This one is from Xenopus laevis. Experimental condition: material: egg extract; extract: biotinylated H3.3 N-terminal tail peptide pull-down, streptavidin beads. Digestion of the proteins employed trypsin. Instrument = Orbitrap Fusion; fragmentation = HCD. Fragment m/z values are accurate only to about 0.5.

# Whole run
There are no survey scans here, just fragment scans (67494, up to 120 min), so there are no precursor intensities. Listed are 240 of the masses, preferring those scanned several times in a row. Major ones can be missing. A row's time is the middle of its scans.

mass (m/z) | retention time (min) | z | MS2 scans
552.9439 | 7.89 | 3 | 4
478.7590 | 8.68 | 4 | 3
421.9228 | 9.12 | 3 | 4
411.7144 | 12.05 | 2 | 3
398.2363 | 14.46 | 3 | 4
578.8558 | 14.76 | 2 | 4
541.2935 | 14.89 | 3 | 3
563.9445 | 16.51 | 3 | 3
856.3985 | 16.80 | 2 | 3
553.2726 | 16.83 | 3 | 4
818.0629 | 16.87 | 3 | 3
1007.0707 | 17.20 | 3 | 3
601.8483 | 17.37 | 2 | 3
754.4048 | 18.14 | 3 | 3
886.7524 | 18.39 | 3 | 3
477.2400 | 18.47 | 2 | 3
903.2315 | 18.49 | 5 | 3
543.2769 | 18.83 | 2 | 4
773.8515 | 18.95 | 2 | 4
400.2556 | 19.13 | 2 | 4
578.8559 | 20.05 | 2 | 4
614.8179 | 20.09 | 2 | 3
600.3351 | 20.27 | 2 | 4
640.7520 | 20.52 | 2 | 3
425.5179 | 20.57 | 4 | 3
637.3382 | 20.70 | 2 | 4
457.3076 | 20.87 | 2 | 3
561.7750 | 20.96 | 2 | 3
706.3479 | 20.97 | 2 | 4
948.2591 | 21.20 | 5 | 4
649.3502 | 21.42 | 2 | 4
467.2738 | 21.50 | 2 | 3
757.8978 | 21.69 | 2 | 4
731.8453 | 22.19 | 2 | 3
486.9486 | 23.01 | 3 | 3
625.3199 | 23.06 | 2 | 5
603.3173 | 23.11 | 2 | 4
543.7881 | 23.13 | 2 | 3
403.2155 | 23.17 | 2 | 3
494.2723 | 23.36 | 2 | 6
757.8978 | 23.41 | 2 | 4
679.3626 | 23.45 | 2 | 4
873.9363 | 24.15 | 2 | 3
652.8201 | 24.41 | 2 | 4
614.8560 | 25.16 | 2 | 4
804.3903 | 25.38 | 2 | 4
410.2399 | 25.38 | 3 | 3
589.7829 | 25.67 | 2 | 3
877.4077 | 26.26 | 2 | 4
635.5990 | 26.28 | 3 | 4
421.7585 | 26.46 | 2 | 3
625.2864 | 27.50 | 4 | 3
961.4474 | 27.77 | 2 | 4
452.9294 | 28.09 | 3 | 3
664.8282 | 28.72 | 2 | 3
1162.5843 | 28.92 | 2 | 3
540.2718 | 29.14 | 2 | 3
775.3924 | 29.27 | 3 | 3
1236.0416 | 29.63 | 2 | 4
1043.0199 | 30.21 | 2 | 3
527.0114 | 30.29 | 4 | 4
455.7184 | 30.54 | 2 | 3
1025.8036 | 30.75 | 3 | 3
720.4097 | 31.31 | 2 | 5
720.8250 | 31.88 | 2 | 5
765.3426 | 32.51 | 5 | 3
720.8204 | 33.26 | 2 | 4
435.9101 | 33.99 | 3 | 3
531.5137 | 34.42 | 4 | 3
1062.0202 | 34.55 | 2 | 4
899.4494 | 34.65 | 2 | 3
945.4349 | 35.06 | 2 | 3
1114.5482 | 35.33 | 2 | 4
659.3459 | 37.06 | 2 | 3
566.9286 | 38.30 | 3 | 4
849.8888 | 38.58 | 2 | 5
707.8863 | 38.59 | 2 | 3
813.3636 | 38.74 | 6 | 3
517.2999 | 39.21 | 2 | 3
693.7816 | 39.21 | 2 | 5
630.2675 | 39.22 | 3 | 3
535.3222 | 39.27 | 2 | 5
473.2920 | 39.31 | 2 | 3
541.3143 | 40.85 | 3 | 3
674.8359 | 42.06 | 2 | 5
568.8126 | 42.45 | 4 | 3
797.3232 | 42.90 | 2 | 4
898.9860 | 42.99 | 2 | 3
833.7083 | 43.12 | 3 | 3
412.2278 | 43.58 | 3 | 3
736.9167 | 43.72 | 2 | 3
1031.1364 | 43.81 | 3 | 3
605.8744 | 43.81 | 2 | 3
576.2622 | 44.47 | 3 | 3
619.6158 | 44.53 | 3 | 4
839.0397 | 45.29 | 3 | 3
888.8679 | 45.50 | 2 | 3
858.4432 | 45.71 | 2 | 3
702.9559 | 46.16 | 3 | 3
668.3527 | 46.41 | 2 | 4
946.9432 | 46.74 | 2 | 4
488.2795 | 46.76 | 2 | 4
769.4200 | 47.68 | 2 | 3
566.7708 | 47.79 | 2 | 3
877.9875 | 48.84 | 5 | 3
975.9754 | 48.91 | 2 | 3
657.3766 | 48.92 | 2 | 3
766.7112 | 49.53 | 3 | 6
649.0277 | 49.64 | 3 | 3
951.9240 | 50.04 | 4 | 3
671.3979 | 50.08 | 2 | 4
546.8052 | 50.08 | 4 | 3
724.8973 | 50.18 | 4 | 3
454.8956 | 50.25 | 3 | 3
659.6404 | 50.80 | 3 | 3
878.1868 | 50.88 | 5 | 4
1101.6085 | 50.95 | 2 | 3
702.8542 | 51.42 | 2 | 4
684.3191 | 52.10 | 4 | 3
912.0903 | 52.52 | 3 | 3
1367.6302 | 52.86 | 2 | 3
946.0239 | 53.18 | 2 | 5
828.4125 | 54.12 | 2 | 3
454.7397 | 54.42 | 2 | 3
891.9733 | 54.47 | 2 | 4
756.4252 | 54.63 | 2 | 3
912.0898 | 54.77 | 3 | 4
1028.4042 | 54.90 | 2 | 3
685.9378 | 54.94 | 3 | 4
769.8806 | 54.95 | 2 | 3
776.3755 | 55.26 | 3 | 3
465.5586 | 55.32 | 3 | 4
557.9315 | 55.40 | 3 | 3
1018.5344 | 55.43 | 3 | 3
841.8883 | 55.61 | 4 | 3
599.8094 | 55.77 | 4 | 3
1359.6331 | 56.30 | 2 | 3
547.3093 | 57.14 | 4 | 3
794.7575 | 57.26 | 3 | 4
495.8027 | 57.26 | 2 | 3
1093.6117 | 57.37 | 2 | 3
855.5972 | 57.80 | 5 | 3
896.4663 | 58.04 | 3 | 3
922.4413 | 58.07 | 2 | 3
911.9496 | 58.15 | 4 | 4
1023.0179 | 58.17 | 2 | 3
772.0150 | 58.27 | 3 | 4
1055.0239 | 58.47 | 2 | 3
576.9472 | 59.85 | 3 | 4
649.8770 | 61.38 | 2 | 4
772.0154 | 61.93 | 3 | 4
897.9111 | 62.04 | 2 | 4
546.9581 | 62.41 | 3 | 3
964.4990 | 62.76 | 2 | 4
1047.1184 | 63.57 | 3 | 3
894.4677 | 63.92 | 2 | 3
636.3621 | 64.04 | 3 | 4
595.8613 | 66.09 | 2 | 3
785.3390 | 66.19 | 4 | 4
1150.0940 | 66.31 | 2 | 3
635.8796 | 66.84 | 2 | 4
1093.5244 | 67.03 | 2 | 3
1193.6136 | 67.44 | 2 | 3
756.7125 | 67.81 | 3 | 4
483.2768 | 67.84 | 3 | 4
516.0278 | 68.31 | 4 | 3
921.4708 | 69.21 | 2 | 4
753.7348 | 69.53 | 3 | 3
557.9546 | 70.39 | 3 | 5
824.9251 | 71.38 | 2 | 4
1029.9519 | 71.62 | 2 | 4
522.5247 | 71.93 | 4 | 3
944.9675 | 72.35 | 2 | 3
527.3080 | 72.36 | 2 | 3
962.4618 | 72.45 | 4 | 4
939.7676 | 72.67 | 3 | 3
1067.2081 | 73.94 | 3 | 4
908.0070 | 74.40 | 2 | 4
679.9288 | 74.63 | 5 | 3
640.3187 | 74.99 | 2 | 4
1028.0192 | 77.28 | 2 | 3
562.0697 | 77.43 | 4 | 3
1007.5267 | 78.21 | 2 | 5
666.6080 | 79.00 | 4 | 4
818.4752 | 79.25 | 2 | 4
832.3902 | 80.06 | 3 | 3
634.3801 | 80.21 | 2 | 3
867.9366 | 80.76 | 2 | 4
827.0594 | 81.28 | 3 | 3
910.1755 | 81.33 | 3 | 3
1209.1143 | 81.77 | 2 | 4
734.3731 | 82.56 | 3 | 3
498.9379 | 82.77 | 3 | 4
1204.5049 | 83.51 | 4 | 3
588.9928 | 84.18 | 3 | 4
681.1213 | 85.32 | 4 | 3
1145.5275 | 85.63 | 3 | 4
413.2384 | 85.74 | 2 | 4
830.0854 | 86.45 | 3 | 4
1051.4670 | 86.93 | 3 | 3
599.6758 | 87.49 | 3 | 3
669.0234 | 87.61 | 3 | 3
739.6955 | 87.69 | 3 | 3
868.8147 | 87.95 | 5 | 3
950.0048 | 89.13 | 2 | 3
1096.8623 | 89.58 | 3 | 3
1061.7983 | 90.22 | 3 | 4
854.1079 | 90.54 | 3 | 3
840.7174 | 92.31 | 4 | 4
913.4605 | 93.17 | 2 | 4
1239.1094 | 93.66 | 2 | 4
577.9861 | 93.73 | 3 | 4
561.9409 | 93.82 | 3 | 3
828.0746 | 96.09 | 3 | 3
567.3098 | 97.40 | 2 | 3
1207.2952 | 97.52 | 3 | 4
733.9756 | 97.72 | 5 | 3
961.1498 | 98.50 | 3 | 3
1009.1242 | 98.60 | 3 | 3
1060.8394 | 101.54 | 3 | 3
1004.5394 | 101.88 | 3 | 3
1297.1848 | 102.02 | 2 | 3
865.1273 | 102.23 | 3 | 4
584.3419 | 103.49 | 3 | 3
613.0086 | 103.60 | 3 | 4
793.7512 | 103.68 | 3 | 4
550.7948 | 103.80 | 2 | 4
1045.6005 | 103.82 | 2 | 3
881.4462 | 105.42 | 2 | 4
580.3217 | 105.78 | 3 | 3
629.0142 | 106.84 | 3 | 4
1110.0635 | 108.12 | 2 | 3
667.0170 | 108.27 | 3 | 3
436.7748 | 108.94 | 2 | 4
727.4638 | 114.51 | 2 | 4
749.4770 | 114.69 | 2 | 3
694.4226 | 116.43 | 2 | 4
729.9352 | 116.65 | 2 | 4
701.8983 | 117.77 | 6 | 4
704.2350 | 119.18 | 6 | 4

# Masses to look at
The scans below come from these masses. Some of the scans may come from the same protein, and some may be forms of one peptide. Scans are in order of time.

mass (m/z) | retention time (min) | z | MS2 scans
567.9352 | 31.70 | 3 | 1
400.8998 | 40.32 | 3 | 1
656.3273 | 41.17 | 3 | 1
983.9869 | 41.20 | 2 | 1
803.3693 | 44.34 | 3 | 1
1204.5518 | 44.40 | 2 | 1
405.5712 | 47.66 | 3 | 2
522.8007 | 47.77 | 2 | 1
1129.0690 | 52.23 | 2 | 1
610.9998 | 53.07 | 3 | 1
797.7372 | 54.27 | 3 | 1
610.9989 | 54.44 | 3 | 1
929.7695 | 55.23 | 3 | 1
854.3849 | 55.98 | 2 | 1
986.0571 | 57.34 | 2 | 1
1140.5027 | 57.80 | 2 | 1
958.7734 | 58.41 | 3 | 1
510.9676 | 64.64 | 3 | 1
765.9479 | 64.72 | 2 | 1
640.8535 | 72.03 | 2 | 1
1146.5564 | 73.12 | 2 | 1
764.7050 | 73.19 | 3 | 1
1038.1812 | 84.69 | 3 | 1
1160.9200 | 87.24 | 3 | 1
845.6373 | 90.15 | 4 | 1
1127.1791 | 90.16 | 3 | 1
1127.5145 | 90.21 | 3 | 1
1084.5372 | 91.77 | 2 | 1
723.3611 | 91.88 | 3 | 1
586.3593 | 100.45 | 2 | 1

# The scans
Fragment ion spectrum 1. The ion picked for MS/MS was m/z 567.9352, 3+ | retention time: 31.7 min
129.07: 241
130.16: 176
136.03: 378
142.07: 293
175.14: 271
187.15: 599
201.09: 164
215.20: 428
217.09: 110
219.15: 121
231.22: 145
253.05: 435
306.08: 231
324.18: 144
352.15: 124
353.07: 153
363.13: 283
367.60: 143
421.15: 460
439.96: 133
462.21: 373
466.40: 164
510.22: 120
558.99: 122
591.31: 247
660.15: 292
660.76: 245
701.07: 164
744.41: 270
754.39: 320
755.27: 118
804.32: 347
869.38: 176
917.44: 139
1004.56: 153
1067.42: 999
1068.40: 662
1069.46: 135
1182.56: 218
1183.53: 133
Fragment assignments: 175.14 is y1, 306.08 is y2, 363.13 is y3, 462.21 is y4, 591.31 is y5, 754.39 is y6, 869.38 is y7, 1067.42 is y9, 1182.56 is y10, 660.15 is y11++, 744.41 is y13++, 215.20 is b2, 187.15 is a2, 136.03 is imm(Y), 755.27 is y6 isotope, 1068.40 is y9 isotope, 1183.53 is y10 isotope
Peptide call: ITPAHDPTDYEVGMR
How sure: secure
From: a variant or close relative of Valine--tRNA ligase (XELAEV_18042470mg, A0A974H617)

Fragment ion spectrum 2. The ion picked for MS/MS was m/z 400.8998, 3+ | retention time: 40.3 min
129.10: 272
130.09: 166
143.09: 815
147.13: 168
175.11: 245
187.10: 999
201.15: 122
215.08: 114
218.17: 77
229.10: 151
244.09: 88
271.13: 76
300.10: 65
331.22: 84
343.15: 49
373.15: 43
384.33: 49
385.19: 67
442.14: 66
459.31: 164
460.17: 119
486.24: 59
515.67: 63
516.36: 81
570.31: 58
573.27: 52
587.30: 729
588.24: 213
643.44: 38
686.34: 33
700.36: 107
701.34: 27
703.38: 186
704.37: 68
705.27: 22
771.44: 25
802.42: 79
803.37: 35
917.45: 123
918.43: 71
Fragment assignments: 147.13 is y1, 218.17 is y2, 331.22 is y3, 703.38 is y6, 802.42 is y7, 917.45 is y8, 459.31 is y8++, 515.67 is y9++, 129.10 is y1-H2O, 201.15 is y2-NH3, 442.14 is y4-H2O, 570.31 is y5-H2O, 686.34 is y6-NH3, 343.15 is y6-H2O++, 143.09 is a2, 704.37 is y6 isotope, 803.37 is y7 isotope, 918.43 is y8 isotope
Peptide call: GLIDVDKELAK
How sure: secure
From: a variant or close relative of Valine--tRNA ligase (XELAEV_18042470mg, A0A974H617)

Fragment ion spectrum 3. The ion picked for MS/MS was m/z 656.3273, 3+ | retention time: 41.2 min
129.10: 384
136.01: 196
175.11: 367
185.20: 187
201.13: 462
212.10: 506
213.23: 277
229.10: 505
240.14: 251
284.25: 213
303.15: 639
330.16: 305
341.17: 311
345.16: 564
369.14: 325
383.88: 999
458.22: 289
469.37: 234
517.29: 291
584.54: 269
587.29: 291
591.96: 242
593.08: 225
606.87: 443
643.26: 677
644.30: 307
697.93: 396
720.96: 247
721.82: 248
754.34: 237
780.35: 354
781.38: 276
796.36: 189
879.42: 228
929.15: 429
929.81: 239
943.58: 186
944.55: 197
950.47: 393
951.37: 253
Fragment assignments: 175.11 is y1, 303.15 is y2, 643.26 is y5, 780.35 is y6, 879.42 is y7, 950.47 is y8, 754.34 is y14++, 229.10 is b2, 330.16 is b3, 201.13 is a2, 644.30 is y5 isotope, 951.37 is y8 isotope
Peptide call: VETMLGDTAVAVHPQDQR
How sure: secure
From: Valine--tRNA ligase (XELAEV_18042470mg, A0A974H617)

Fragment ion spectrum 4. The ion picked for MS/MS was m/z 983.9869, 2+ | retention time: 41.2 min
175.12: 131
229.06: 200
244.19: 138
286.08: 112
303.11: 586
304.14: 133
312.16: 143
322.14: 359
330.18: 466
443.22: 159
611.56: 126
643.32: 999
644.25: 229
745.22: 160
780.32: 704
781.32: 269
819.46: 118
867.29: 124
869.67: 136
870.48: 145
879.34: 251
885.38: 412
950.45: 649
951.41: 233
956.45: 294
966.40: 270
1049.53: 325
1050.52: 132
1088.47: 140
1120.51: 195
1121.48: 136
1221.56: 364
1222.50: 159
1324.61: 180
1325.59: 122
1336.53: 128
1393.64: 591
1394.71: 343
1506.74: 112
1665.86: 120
Same neutral mass as scan 3, at another charge and at about the same time. Recurring here: that scan's b2, b3, y1, y2, y5, y6, y7 and y8.
Fragment assignments: 175.12 is y1, 303.11 is y2, 643.32 is y5, 780.32 is y6, 879.34 is y7, 950.45 is y8, 1049.53 is y9, 1120.51 is y10, 1221.56 is y11, 611.56 is y11++, 1336.53 is y12, 1393.64 is y13, 1506.74 is y14, 229.06 is b2, 330.18 is b3, 1088.47 is b11, 1324.61 is b13, 286.08 is y2-NH3, 312.16 is b3-H2O, 443.22 is b4-H2O, 819.46 is y15++ or a8, 644.25 is y5 isotope, 781.32 is y6 isotope, 951.41 is y8 isotope, 1050.52 is y9 isotope, 1121.48 is y10 isotope, 1222.50 is y11 isotope, 1325.59 is b13 isotope, 1394.71 is y13 isotope
Peptide call: VETMLGDTAVAVHPQDQR
How sure: secure
From: Valine--tRNA ligase (XELAEV_18042470mg, A0A974H617)

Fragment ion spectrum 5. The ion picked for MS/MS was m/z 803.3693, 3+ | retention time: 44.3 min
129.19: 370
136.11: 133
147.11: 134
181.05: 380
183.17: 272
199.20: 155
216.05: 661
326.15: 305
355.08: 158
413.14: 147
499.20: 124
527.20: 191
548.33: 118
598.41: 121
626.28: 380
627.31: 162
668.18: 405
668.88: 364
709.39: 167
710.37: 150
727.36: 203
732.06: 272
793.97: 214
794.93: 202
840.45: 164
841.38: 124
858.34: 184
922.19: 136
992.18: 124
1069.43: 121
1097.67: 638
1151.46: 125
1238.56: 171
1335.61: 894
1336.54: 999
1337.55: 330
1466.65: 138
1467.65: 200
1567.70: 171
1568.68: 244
Fragment assignments: 147.11 is y1, 548.33 is y4, 1151.46 is y9, 1238.56 is y10, 1335.61 is y11, 668.18 is y11++, 1466.65 is y12, 1567.70 is y13, 992.18 is y17++, 732.06 is y19+++, 216.05 is b2, 129.19 is y1-H2O, 199.20 is b2-NH3, 922.19 is b17-H2O++
Peptide call: SQPLDSNVTMPSTEDEESWKK
How sure: probable
From: Gem-associated protein 2 (gemin2, O42260)

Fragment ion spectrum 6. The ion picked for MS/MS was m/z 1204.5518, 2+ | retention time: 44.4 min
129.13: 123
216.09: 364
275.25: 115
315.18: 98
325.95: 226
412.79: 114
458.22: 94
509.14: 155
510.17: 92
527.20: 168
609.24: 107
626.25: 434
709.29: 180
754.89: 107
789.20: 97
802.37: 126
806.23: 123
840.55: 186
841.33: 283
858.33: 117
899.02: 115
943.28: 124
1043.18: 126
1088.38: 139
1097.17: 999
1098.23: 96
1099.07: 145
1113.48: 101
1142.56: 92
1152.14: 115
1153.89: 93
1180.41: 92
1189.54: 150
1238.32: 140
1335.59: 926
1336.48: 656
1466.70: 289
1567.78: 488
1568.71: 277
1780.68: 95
The same neutral mass as scan 5, at another charge and at about the same time. Shared peaks include scan 5's b2, y10, y11, y12 and y13.
Fragment assignments: 275.25 is y2, 806.23 is y6, 1238.32 is y10, 1335.59 is y11, 1466.70 is y12, 1567.78 is y13, 1780.68 is y15, 1097.17 is y19++, 216.09 is b2, 841.33 is b8, 129.13 is y1-H2O, 1152.14 is y20-H2O++, 1142.56 is a11, 1336.48 is y11 isotope, 1568.71 is y13 isotope
Peptide call: SQPLDSNVTMPSTEDEESWKK
How sure: probable
From: Gem-associated protein 2 (gemin2, O42260)

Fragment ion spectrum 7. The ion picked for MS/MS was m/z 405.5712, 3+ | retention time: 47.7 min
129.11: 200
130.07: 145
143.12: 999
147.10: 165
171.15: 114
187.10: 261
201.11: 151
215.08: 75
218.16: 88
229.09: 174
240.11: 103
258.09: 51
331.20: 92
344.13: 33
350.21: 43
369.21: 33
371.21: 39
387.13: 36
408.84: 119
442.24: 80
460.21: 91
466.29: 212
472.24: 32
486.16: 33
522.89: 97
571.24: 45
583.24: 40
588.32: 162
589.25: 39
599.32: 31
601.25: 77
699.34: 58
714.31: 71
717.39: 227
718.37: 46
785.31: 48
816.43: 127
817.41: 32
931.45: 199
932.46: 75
Fragment assignments: 147.10 is y1, 218.16 is y2, 331.20 is y3, 460.21 is y4, 588.32 is y5, 717.39 is y6, 240.11 is y6+++, 816.43 is y7, 408.84 is y7++, 931.45 is y8, 466.29 is y8++, 522.89 is y9++, 171.15 is b2, 129.11 is y1-H2O, 201.11 is y2-NH3, 442.24 is y4-H2O, 699.34 is y6-H2O, 350.21 is y6-H2O++, 369.21 is b7-H2O++, 143.12 is a2, 371.21 is a4, 589.25 is y5 isotope, 718.37 is y6 isotope, 817.41 is y7 isotope, 932.46 is y8 isotope
Peptide call: GLIDVEKELAK
How sure: secure
From: Valine--tRNA ligase (XELAEV_18042470mg, A0A974H617)

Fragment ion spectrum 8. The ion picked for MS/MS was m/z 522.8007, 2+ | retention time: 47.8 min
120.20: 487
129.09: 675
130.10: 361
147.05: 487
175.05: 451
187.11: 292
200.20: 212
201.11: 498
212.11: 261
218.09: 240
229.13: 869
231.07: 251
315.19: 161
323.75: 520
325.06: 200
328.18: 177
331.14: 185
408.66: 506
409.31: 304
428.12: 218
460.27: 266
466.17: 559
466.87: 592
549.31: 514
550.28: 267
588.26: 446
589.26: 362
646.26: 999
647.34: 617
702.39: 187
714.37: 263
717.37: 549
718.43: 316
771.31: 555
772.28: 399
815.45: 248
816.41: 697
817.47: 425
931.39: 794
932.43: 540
Relative to scan 7, the neutral mass is about 170.10 Da lighter. Shared peaks include that scan's y3, y4, y5, y6, y7, y7++, y8 and y8++.
Fragment assignments: 147.05 is y1, 218.09 is y2, 331.14 is y3, 460.27 is y4, 231.07 is y4++, 588.26 is y5, 717.37 is y6, 816.41 is y7, 408.66 is y7++, 931.39 is y8, 466.17 is y8++, 229.13 is b2, 328.18 is b3, 714.37 is b6, 129.09 is y1-H2O, 201.11 is a2, 718.43 is y6 isotope, 817.47 is y7 isotope, 932.43 is y8 isotope
Peptide call: IDVEKELAK
How sure: secure
From: Valine--tRNA ligase (XELAEV_18042470mg, A0A974H617)

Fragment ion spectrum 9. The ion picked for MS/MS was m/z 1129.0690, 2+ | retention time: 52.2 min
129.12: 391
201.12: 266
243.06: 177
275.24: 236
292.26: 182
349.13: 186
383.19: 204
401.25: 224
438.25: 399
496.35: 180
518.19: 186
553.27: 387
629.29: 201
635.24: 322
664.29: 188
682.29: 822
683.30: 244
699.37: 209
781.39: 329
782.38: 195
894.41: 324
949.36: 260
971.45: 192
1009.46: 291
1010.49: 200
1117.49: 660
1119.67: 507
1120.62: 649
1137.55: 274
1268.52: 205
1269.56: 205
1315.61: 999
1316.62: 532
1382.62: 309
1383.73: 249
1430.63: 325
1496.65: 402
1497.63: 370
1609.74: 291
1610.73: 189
Fragment assignments: 349.13 is y3, 635.24 is y6, 949.36 is y10, 1117.49 is y12, 1315.61 is y14, 1430.63 is y15, 201.12 is b2, 401.25 is b4, 699.37 is b7, 129.12 is y1-H2O, 383.19 is b4-H2O, 496.35 is b5-H2O, 682.29 is b7-NH3, 1119.67 is parent-H2O++, 683.30 is b7-NH3 isotope, 1316.62 is y14 isotope
Peptide call: SLVTLNAQDPTPAGSAVNTASDK
How sure: probable
From: a variant or close relative of Valine--tRNA ligase (XELAEV_18042470mg, A0A974H617)

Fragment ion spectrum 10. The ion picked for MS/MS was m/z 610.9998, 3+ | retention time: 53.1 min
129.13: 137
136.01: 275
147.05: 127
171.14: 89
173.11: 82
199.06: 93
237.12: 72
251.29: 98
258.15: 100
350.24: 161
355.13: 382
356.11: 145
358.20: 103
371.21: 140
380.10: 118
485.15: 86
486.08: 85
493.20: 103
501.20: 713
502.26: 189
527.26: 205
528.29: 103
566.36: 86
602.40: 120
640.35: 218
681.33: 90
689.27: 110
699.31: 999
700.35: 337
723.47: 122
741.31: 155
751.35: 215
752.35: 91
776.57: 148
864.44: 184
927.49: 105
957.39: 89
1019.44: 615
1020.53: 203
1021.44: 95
Fragment assignments: 147.05 is y1, 501.20 is y5, 251.29 is y5++, 602.40 is y6, 699.31 is y7, 350.24 is y7++, 927.49 is y9, 258.15 is b2, 371.21 is b3, 527.26 is b5, 640.35 is b6, 1019.44 is b9, 681.33 is y7-H2O, 723.47 is b7-H2O, 136.01 is imm(Y), 502.26 is y5 isotope, 700.35 is y7 isotope, 1020.53 is b9 isotope
Peptide call: KELGVITYDIPTPAGEK
How sure: uncertain
Lower-ranked matches: KEIGVITYDIPTPAGEK (uncertain)
From: Valine--tRNA ligase (XELAEV_18042470mg, A0A974H617)

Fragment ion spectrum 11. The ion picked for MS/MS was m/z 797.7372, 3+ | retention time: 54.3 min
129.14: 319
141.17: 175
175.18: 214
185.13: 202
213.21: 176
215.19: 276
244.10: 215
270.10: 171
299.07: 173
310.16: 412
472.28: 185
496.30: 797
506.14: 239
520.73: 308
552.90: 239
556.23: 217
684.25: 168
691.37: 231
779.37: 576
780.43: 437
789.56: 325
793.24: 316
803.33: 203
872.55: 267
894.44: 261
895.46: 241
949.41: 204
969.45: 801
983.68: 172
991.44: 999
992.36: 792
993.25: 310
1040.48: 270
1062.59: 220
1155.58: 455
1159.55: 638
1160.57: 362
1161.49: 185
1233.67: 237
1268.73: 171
Fragment assignments: 175.18 is y1, 472.28 is y4, 779.37 is y7, 894.44 is y8, 991.44 is y9, 496.30 is y9++, 1062.59 is y10, 1159.55 is y11, 129.14 is b2++, 552.90 is b11++, 270.10 is y2-H2O, 992.36 is y9 isotope, 1160.57 is y11 isotope
Peptide call: KQTVSISLSGCQPAPDGYSPSLR
How sure: probable
From: Gem-associated protein 2 (gemin2, O42260)

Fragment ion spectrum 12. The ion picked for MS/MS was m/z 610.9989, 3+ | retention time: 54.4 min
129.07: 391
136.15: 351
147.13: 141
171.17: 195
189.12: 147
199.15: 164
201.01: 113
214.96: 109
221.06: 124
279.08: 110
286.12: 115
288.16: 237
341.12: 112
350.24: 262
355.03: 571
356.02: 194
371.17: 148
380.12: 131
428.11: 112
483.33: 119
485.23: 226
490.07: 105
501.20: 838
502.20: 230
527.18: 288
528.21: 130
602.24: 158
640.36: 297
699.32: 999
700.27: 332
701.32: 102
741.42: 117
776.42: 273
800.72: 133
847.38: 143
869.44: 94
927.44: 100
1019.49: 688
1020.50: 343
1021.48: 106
Fragment assignments: 147.13 is y1, 501.20 is y5, 602.24 is y6, 699.32 is y7, 350.24 is y7++, 927.44 is y9, 371.17 is b3, 428.11 is b4, 527.18 is b5, 640.36 is b6, 741.42 is b7, 1019.49 is b9, 129.07 is y1-H2O, 136.15 is imm(Y), 502.20 is y5 isotope, 528.21 is b5 isotope, 700.27 is y7 isotope, 1020.50 is b9 isotope
Peptide call: KELGVITYDIPTPAGEK
How sure: uncertain
Lower-ranked matches: KEIGVITYDIPTPAGEK (uncertain)
From: Valine--tRNA ligase (XELAEV_18042470mg, A0A974H617)

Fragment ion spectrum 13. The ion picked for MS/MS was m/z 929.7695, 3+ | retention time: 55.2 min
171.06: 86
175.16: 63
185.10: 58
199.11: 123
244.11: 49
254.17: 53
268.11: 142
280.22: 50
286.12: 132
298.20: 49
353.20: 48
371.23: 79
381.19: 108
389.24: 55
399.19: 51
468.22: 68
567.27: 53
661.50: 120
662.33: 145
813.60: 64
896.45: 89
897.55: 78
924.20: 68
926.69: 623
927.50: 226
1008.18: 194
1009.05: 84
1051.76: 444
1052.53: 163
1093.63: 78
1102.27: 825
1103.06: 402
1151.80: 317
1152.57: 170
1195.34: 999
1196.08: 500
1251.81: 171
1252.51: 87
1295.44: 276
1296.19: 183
Fragment assignments: 175.16 is y1, 661.50 is y5, 813.60 is y13++, 926.69 is y15++, 1008.18 is y16++, 1051.76 is y17++, 1102.27 is y18++, 1151.80 is y19++, 1195.34 is y20++, 1251.81 is y21++, 1295.44 is y22++, 896.45 is y23+++, 199.11 is b2, 286.12 is b3, 399.19 is b4, 268.11 is b3-H2O, 381.19 is b4-H2O, 468.22 is b5-H2O, 567.27 is b6-H2O, 171.06 is a2, 371.23 is a4
Peptide call: TPSISVTSYPETSDYNLRDEEVER
How sure: probable
From: Valine--tRNA ligase (XELAEV_18042470mg, A0A974H617)

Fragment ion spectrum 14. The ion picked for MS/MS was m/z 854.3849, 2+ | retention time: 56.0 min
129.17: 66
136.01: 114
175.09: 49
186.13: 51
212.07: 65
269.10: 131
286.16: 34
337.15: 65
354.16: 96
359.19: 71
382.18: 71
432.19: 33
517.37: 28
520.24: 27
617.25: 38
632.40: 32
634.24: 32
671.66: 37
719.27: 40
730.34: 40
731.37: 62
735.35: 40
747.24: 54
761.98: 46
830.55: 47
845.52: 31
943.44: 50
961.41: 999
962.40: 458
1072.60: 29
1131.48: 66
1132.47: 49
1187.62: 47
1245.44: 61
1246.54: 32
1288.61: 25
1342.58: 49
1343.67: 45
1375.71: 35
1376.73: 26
Fragment assignments: 359.19 is y3, 632.40 is y6, 735.35 is y7, 961.41 is y9, 1131.48 is y11, 1245.44 is y12, 1342.58 is y13, 634.24 is b6, 747.24 is b7, 943.44 is y9-H2O, 617.25 is b6-NH3, 730.34 is b7-NH3, 719.27 is a7, 845.52 is parent-H2O++, 136.01 is imm(Y), 962.40 is y9 isotope, 1132.47 is y11 isotope, 1246.54 is y12 isotope, 1343.67 is y13 isotope
Peptide call: SDYPNGIPECGTDALR
How sure: secure
From: Valine--tRNA ligase (XELAEV_18042470mg, A0A974H617)

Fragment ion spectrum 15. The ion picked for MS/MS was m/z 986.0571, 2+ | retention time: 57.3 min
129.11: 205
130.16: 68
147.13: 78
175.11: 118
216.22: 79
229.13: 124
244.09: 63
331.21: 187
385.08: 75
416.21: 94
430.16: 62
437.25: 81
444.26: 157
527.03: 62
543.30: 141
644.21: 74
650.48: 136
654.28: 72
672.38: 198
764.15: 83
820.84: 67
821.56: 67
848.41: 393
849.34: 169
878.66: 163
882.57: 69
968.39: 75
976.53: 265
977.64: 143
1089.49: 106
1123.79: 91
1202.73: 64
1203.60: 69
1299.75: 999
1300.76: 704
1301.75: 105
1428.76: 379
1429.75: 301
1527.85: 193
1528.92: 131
Fragment assignments: 175.11 is y1, 437.25 is y3, 848.41 is y6, 976.53 is y7, 1089.49 is y8, 1299.75 is y10, 650.48 is y10++, 1428.76 is y11, 1527.85 is y12, 820.84 is y13++, 878.66 is y14++, 216.22 is b2, 331.21 is b3, 444.26 is b4, 543.30 is b5, 672.38 is b6, 882.57 is b8, 1123.79 is b10, 654.28 is b6-H2O, 1203.60 is b11-NH3, 416.21 is a4, 644.21 is a6, 849.34 is y6 isotope, 977.64 is y7 isotope, 1300.76 is y10 isotope, 1429.75 is y11 isotope, 1528.92 is y12 isotope
Peptide call: SKDIVEPLLKPQWYVR
How sure: secure
From: Valine--tRNA ligase (XELAEV_18042470mg, A0A974H617)

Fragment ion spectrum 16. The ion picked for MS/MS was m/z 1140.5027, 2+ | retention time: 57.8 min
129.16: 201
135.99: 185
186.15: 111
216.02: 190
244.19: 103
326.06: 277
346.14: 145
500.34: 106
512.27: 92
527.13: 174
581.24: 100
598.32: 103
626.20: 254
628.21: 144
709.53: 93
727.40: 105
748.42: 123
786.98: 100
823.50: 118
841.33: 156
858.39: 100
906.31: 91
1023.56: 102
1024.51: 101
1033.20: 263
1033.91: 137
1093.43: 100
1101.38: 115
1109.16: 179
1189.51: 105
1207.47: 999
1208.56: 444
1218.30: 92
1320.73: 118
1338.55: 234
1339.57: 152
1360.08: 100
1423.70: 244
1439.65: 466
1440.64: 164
Against scan 5, this peptide measures about 128.10 Da lighter. Recurring here: scan 5's b2. Moved by the same mass: that scan's y11 to 1207.47 (y10 here), y12 to 1338.55 (y11 here), y13 to 1439.65 (y12 here).
Fragment assignments: 1207.47 is y10, 1338.55 is y11, 1439.65 is y12, 1033.20 is y18++, 216.02 is b2, 628.21 is b6, 841.33 is b8, 1093.43 is y9-NH3, 1189.51 is y10-H2O, 1208.56 is y10 isotope, 1339.57 is y11 isotope, 1440.64 is y12 isotope
Peptide call: SQPLDSNVTMPSTEDEESWK
How sure: probable
From: Gem-associated protein 2 (gemin2, O42260)

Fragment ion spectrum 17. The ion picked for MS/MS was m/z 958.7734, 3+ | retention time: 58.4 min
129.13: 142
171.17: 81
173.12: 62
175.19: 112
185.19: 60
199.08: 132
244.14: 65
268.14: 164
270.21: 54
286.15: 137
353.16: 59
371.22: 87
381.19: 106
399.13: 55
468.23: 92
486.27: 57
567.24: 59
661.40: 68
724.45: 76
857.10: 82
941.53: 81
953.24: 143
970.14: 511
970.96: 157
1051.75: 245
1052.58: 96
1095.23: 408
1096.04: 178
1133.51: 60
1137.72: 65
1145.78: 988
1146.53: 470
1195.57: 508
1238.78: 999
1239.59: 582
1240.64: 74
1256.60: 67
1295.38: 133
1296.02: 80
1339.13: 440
Fragment assignments: 175.19 is y1, 661.40 is y5, 857.10 is y13++, 970.14 is y15++, 1051.75 is y16++, 1095.23 is y17++, 1145.78 is y18++, 1238.78 is y20++, 1295.38 is y21++, 199.08 is b2, 286.15 is b3, 399.13 is b4, 486.27 is b5, 268.14 is b3-H2O, 381.19 is b4-H2O, 468.23 is b5-H2O, 567.24 is b6-H2O, 171.17 is a2, 371.22 is a4
Peptide call: TPSISVTSYPETSEYNWRDEEVER
How sure: probable
From: a variant or close relative of Valine--tRNA ligase (XELAEV_18042470mg, A0A974H617)

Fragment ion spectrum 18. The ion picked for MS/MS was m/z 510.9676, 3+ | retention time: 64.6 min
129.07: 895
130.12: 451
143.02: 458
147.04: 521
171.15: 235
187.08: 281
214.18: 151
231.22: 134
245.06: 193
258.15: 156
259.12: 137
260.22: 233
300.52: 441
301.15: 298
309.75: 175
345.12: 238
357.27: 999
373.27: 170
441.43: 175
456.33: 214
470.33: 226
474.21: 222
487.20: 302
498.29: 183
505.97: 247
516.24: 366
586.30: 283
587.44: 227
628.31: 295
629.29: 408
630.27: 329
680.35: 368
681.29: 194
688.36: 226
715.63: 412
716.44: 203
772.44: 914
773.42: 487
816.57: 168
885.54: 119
Fragment assignments: 147.04 is y1, 260.22 is y2, 373.27 is y3, 187.08 is y3++, 487.20 is y4, 586.30 is y5, 715.63 is y6, 772.44 is y7, 885.54 is y8, 816.57 is b7, 129.07 is y1-H2O, 470.33 is y4-NH3, 516.24 is b4-NH3, 629.29 is b5-NH3, 258.15 is b2-H2O or b4-H2O++, 628.31 is y11++ or b5-H2O, 716.44 is y6 isotope, 773.42 is y7 isotope
Peptide call: QFKEILGEVNLLK
How sure: secure
From: Valine--tRNA ligase (XELAEV_18042470mg, A0A974H617)

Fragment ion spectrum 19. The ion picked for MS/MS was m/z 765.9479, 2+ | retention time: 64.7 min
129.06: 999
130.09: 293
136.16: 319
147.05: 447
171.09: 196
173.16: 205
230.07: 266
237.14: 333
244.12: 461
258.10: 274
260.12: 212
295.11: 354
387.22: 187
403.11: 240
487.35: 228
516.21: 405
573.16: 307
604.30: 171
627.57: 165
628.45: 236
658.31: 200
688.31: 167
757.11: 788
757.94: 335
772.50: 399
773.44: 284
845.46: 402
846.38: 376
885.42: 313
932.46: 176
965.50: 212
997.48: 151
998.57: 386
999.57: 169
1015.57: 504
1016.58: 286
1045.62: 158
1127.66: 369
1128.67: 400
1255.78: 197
Same neutral mass as scan 18, in a different charge state and at about the same time. Shared peaks include scan 18's y1, y2, y4, y7 and y8.
Fragment assignments: 147.05 is y1, 260.12 is y2, 487.35 is y4, 772.50 is y7, 885.42 is y8, 998.57 is y9, 1127.66 is y10, 1255.78 is y11, 628.45 is y11++, 129.06 is y1-H2O, 258.10 is b2-H2O, 516.21 is b4-NH3, 387.22 is b3-NH3 or y7++, 757.11 is parent-H2O++, 999.57 is y9 isotope
Peptide call: QFKEILGEVNLLK
How sure: secure
From: Valine--tRNA ligase (XELAEV_18042470mg, A0A974H617)

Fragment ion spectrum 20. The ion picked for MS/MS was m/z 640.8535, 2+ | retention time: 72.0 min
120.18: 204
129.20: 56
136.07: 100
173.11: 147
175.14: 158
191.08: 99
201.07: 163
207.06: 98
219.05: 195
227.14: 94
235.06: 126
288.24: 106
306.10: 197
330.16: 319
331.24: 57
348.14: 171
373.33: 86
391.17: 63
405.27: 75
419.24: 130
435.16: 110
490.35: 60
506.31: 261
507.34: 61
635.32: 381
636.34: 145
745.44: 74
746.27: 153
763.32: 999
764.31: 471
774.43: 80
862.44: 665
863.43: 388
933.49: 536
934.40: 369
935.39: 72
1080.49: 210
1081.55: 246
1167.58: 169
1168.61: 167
Fragment assignments: 175.14 is y1, 288.24 is y2, 435.16 is y3, 506.31 is y4, 635.32 is y5, 763.32 is y6, 862.44 is y7, 933.49 is y8, 1080.49 is y9, 1167.58 is y10, 201.07 is b2, 348.14 is b3, 419.24 is b4, 745.44 is y6-H2O, 746.27 is y6-NH3, 373.33 is y6-H2O++, 330.16 is b3-H2O, 173.11 is a2, 391.17 is a4, 490.35 is a5, 120.18 is imm(F), 507.34 is y4 isotope, 636.34 is y5 isotope, 764.31 is y6 isotope, 863.43 is y7 isotope, 934.40 is y8 isotope
Peptide call: LSFAVQEAFIR
How sure: secure
From: Valine--tRNA ligase (XELAEV_18042470mg, A0A974H617)

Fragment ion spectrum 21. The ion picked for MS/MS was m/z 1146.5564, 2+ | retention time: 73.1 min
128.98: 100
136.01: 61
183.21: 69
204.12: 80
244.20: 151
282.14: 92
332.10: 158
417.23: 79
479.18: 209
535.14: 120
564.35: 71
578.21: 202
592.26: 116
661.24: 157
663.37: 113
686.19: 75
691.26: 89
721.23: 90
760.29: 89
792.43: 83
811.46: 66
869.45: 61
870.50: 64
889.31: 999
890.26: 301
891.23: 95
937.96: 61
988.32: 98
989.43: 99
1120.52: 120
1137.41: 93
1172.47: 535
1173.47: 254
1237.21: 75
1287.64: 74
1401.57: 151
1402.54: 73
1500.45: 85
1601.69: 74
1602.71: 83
Fragment assignments: 204.12 is y2, 535.14 is y5, 721.23 is y7, 889.31 is y9, 988.32 is y10, 1172.47 is y12, 1401.57 is y14, 1500.45 is y15, 1601.69 is y16, 282.14 is b3, 592.26 is b5, 691.26 is b6, 792.43 is b7, 1120.52 is b10, 128.98 is y1-H2O, 183.21 is a2, 417.23 is a4, 564.35 is a5, 663.37 is a6, 578.21 is y12-H2O++ or y12-NH3++, 1137.41 is parent-H2O++, 136.01 is imm(Y), 890.26 is y9 isotope, 1173.47 is y12 isotope, 1402.54 is y14 isotope, 1602.71 is y16 isotope
Peptide call: IPAYFVTVNDPSVPAGEDTDGK
How sure: secure
From: Valine--tRNA ligase (XELAEV_18042470mg, A0A974H617)

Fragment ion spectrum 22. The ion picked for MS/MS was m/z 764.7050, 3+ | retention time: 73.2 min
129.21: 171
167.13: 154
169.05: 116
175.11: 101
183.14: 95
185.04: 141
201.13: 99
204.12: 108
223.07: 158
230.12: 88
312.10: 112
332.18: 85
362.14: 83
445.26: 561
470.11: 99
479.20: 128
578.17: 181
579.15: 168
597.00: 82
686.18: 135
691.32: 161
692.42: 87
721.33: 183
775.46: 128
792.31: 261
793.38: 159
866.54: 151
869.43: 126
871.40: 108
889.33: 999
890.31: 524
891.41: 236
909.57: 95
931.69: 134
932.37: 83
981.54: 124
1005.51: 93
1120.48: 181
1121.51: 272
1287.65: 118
Same neutral mass as scan 21, in a different charge state and at about the same time. Recurring here: that scan's b6, b10, y2, y7 and y9.
Fragment assignments: 204.12 is y2, 721.33 is y7, 792.31 is y8, 889.33 is y9, 223.07 is b4++, 691.32 is b6, 1005.51 is b9, 1120.48 is b10, 183.14 is a2, 445.26 is b4 or y9++, 692.42 is b6 isotope, 793.38 is y8 isotope, 890.31 is y9 isotope
Peptide call: IPAYFVTVNDPSVPAGEDTDGK
How sure: probable
From: Valine--tRNA ligase (XELAEV_18042470mg, A0A974H617)

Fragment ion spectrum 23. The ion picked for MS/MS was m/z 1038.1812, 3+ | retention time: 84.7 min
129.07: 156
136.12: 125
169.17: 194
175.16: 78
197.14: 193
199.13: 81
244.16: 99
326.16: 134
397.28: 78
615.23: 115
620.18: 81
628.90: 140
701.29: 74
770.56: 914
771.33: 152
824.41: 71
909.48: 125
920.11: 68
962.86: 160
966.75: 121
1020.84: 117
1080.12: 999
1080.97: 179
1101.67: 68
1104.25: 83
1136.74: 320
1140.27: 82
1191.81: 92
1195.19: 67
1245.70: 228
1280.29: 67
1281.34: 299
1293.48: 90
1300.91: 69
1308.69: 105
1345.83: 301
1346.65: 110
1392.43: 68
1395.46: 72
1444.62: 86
Fragment assignments: 175.16 is y1, 628.90 is y10++, 770.56 is y13++, 909.48 is y15++, 966.75 is y16++, 1080.12 is y18++, 1136.74 is y19++, 1245.70 is y21++, 1281.34 is y22++, 1345.83 is y23++, 1395.46 is y24++, 962.86 is y25+++, 1104.25 is b20++, 824.41 is b8-NH3, 920.11 is b17-H2O++, 199.13 is a2, 136.12 is imm(Y)
Peptide call: LLPVEACDLPEDYDPSVPPRTPQEYLR
How sure: probable
From: Gem-associated protein 2 (gemin2, O42260)

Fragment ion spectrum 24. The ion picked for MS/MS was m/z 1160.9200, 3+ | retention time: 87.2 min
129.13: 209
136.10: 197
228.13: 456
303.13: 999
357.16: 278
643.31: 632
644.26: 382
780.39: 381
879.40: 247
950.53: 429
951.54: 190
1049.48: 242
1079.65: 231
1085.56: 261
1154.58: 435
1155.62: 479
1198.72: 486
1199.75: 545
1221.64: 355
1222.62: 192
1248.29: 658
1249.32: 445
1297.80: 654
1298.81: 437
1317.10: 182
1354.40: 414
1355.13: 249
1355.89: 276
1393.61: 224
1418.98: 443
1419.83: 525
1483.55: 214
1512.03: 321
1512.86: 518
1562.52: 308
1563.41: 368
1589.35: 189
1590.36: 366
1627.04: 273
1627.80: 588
Fragment assignments: 303.13 is y2, 643.31 is y5, 780.39 is y6, 879.40 is y7, 950.53 is y8, 1049.48 is y9, 1221.64 is y11, 1393.61 is y13, 1198.72 is y22++, 1248.29 is y23++, 1297.80 is y24++, 1354.40 is y25++, 1418.98 is y26++, 1483.55 is y27++, 1512.03 is y28++, 1562.52 is y29++, 1627.04 is y30++, 228.13 is b2, 357.16 is b3, 1155.62 is b11, 1589.35 is b30++, 1154.58 is parent-H2O+++, 951.54 is y8 isotope, 1222.62 is y11 isotope
Peptide call: VQETGEEIVVATTRVETMLGDTAVAVHPQDQR via the M+1 peak
How sure: secure
From: Valine--tRNA ligase (XELAEV_18042470mg, A0A974H617)

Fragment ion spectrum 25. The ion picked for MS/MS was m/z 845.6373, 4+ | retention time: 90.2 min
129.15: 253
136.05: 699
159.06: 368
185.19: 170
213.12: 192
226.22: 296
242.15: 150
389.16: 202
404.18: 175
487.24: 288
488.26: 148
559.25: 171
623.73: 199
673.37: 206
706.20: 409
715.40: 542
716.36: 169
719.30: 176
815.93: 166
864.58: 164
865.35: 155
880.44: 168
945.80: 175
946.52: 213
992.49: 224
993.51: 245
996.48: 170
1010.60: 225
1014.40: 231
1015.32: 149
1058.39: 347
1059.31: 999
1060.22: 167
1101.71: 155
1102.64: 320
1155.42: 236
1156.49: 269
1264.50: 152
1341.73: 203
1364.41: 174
Fragment assignments: 404.18 is y3, 719.30 is y5, 992.49 is y7, 1155.42 is y8, 1341.73 is y9, 864.58 is y13++, 945.80 is y14++, 1058.39 is y16++, 706.20 is y16+++, 487.24 is b5, 715.40 is b7, 1014.40 is b10, 1264.50 is b12, 129.15 is y1-H2O, 996.48 is b10-H2O, 136.05 is imm(Y), 159.06 is imm(W), 716.36 is b7 isotope, 1015.32 is b10 isotope
Peptide call: KDVSGPMPDSYSPQYVESAWYSWWEKEK
How sure: probable
From: Valine--tRNA ligase (XELAEV_18042470mg, A0A974H617)

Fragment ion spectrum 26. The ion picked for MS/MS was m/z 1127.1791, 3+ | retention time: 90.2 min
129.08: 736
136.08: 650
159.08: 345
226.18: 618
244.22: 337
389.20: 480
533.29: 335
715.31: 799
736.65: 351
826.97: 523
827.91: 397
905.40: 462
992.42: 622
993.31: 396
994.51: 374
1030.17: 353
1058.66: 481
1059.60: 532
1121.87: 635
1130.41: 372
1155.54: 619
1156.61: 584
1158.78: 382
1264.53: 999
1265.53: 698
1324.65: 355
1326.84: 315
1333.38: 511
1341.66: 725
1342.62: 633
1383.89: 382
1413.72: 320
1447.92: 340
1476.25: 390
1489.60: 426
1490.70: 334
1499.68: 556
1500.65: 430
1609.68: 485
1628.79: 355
Same neutral mass as scan 25, at another charge and at about the same time. Shared peaks include that scan's b7, b12, y7, y8, y9 and y16++.
Fragment assignments: 533.29 is y4, 905.40 is y6, 992.42 is y7, 1155.54 is y8, 1341.66 is y9, 1499.68 is y11, 1628.79 is y12, 1058.66 is y16++, 1333.38 is y21++, 715.31 is b7, 1264.53 is b12, 1489.60 is b14, 826.97 is b15++, 129.08 is y1-H2O, 244.22 is b5++ or b2, 136.08 is imm(Y), 159.08 is imm(W), 993.31 is y7 isotope, 1265.53 is b12 isotope, 1342.62 is y9 isotope, 1490.70 is b14 isotope, 1500.65 is y11 isotope
Peptide call: KDVSGPMPDSYSPQYVESAWYSWWEKEK
How sure: probable
From: Valine--tRNA ligase (XELAEV_18042470mg, A0A974H617)

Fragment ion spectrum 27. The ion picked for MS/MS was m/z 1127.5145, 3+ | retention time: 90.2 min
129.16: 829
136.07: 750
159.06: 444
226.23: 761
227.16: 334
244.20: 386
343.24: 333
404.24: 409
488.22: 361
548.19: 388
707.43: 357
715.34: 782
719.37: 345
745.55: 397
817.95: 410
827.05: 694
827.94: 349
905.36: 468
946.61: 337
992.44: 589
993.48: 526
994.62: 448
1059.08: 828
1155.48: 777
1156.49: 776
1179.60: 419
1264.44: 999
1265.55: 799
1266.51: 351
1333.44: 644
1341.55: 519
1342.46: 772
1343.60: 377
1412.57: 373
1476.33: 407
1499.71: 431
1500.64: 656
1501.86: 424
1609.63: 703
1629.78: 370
Fragment assignments: 404.24 is y3, 719.37 is y5, 905.36 is y6, 992.44 is y7, 1155.48 is y8, 1341.55 is y9, 1412.57 is y10, 1499.71 is y11, 1333.44 is y21++, 343.24 is b3, 715.34 is b7, 1264.44 is b12, 745.55 is b14++, 827.05 is b15++, 244.20 is b5++ or b2, 136.07 is imm(Y), 159.06 is imm(W), 1265.55 is b12 isotope
Peptide call: KDVSGPMPDSYSPQYVESAWYSWWEKEK via the M+1 peak
How sure: probable
From: Valine--tRNA ligase (XELAEV_18042470mg, A0A974H617)

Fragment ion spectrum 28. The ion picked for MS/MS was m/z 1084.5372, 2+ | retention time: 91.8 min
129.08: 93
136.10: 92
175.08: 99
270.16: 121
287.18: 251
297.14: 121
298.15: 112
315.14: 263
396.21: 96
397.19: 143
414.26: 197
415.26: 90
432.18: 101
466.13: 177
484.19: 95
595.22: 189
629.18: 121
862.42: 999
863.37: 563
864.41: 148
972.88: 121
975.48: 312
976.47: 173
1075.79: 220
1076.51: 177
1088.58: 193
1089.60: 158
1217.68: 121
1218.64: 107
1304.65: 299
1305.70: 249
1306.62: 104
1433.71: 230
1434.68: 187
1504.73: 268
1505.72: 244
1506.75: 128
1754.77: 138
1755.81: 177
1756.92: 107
Fragment assignments: 175.08 is y1, 432.18 is y4, 595.22 is y5, 862.42 is y8, 975.48 is y9, 1088.58 is y10, 1217.68 is y11, 1304.65 is y12, 1433.71 is y13, 1504.73 is y14, 1754.77 is y16, 315.14 is b2, 414.26 is b3, 864.41 is b7, 1306.62 is b11, 297.14 is b2-H2O, 396.21 is b3-H2O, 397.19 is b3-NH3, 484.19 is b4-NH3, 287.18 is a2 or y2-NH3, 1075.79 is parent-H2O++, 1076.51 is parent-NH3++, 136.10 is imm(Y), 863.37 is y8 isotope, 976.47 is y9 isotope, 1089.60 is y10 isotope, 1218.64 is y11 isotope, 1305.70 is y12 isotope, 1434.68 is y13 isotope, 1505.72 is y14 isotope, 1755.81 is y16 isotope
Peptide call: QWVSYAESELLPAVYGAER
How sure: secure
From: Valine--tRNA ligase (XELAEV_18042470mg, A0A974H617)

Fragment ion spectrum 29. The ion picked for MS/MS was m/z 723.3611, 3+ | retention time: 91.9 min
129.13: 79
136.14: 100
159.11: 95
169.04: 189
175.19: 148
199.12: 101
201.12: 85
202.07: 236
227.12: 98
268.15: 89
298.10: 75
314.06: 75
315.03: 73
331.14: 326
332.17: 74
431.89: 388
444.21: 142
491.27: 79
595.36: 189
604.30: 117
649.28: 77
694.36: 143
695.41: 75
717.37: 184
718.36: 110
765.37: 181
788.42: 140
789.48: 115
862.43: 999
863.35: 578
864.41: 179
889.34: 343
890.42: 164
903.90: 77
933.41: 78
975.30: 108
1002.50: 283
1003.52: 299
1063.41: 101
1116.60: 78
Same neutral mass as scan 28, in a different charge state and at about the same time. The peaks in common include scan 28's y1, y5, y8 and y9.
Fragment assignments: 175.19 is y1, 595.36 is y5, 694.36 is y6, 765.37 is y7, 862.43 is y8, 975.30 is y9, 1063.41 is b9-NH3, 431.89 is y8++ or y4, 136.14 is imm(Y), 159.11 is imm(W), 695.41 is y6 isotope, 863.35 is y8 isotope
Peptide call: QWVSYAESELLPAVYGAER
How sure: secure
From: Valine--tRNA ligase (XELAEV_18042470mg, A0A974H617)

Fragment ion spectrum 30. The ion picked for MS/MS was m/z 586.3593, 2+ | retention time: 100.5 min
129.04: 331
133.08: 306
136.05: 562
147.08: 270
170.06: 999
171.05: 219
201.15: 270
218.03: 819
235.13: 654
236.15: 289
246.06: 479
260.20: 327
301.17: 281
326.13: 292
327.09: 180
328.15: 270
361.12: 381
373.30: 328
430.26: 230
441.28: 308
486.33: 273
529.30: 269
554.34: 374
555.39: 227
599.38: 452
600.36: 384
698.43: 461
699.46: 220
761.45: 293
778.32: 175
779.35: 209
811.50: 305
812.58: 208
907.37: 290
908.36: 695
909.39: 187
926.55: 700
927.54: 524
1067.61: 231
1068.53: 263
Fragment assignments: 147.08 is y1, 260.20 is y2, 373.30 is y3, 486.33 is y4, 599.38 is y5, 698.43 is y6, 811.50 is y7, 926.55 is y8, 529.30 is y9++, 246.06 is b2, 361.12 is b3, 129.04 is y1-H2O, 218.03 is a2, 699.46 is y6 isotope, 927.54 is y8 isotope
Peptide call: NMDLVLLIIK
How sure: secure
From: Valine--tRNA ligase (XELAEV_18042470mg, A0A974H617)

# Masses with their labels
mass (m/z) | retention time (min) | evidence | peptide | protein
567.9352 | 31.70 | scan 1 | ITPAHDPTDYEVGMR | a variant or close relative of Valine--tRNA ligase (A0A974H617)
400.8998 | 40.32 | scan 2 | GLIDVDKELAK | a variant or close relative of Valine--tRNA ligase (A0A974H617)
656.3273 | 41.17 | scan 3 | VETMLGDTAVAVHPQDQR | Valine--tRNA ligase (A0A974H617)
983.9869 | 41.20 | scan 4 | VETMLGDTAVAVHPQDQR | Valine--tRNA ligase (A0A974H617)
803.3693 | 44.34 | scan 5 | SQPLDSNVTMPSTEDEESWKK | gemin2
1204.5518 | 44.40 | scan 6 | SQPLDSNVTMPSTEDEESWKK | gemin2
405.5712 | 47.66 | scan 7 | GLIDVEKELAK | Valine--tRNA ligase (A0A974H617)
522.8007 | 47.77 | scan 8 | IDVEKELAK | Valine--tRNA ligase (A0A974H617)
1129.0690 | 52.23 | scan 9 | SLVTLNAQDPTPAGSAVNTASDK | a variant or close relative of Valine--tRNA ligase (A0A974H617)
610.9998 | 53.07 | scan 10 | KELGVITYDIPTPAGEK (I or L uncertain) | Valine--tRNA ligase (A0A974H617)
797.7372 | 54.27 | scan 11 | KQTVSISLSGCQPAPDGYSPSLR | gemin2
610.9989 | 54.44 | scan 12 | KELGVITYDIPTPAGEK (I or L uncertain) | Valine--tRNA ligase (A0A974H617)
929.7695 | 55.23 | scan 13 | TPSISVTSYPETSDYNLRDEEVER | Valine--tRNA ligase (A0A974H617)
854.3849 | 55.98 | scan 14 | SDYPNGIPECGTDALR | Valine--tRNA ligase (A0A974H617)
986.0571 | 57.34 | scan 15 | SKDIVEPLLKPQWYVR | Valine--tRNA ligase (A0A974H617)
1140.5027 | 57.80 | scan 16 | SQPLDSNVTMPSTEDEESWK | gemin2
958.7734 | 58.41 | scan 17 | TPSISVTSYPETSEYNWRDEEVER | a variant or close relative of Valine--tRNA ligase (A0A974H617)
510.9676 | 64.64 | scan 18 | QFKEILGEVNLLK | Valine--tRNA ligase (A0A974H617)
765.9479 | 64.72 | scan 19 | QFKEILGEVNLLK | Valine--tRNA ligase (A0A974H617)
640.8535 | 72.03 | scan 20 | LSFAVQEAFIR | Valine--tRNA ligase (A0A974H617)
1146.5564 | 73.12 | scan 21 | IPAYFVTVNDPSVPAGEDTDGK | Valine--tRNA ligase (A0A974H617)
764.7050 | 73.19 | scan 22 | IPAYFVTVNDPSVPAGEDTDGK | Valine--tRNA ligase (A0A974H617)
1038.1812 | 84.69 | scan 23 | LLPVEACDLPEDYDPSVPPRTPQEYLR | gemin2
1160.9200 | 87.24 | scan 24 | VQETGEEIVVATTRVETMLGDTAVAVHPQDQR via the M+1 peak | Valine--tRNA ligase (A0A974H617)
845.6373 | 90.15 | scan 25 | KDVSGPMPDSYSPQYVESAWYSWWEKEK | Valine--tRNA ligase (A0A974H617)
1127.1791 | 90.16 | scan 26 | KDVSGPMPDSYSPQYVESAWYSWWEKEK | Valine--tRNA ligase (A0A974H617)
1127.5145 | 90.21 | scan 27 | KDVSGPMPDSYSPQYVESAWYSWWEKEK via the M+1 peak | Valine--tRNA ligase (A0A974H617)
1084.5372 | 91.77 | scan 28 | QWVSYAESELLPAVYGAER | Valine--tRNA ligase (A0A974H617)
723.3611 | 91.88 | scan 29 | QWVSYAESELLPAVYGAER | Valine--tRNA ligase (A0A974H617)
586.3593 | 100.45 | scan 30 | NMDLVLLIIK | Valine--tRNA ligase (A0A974H617)

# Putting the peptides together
- Scans 1, 2, 3, 4, 7, 8, 9, 10, 12, 13, 14, 15, 17, 18, 19, 20, 21, 22, 24, 25, 26, 27, 28, 29 and 30: 18 peptides of Valine--tRNA ligase (XELAEV_18042470mg, A0A974H617) or of its close relatives.
- Scans 5, 6, 11, 16 and 23: 4 peptides of Gem-associated protein 2 (gemin2, O42260). These scans cover residues 4-30, 55-77 and 102-122 of its 259 residues.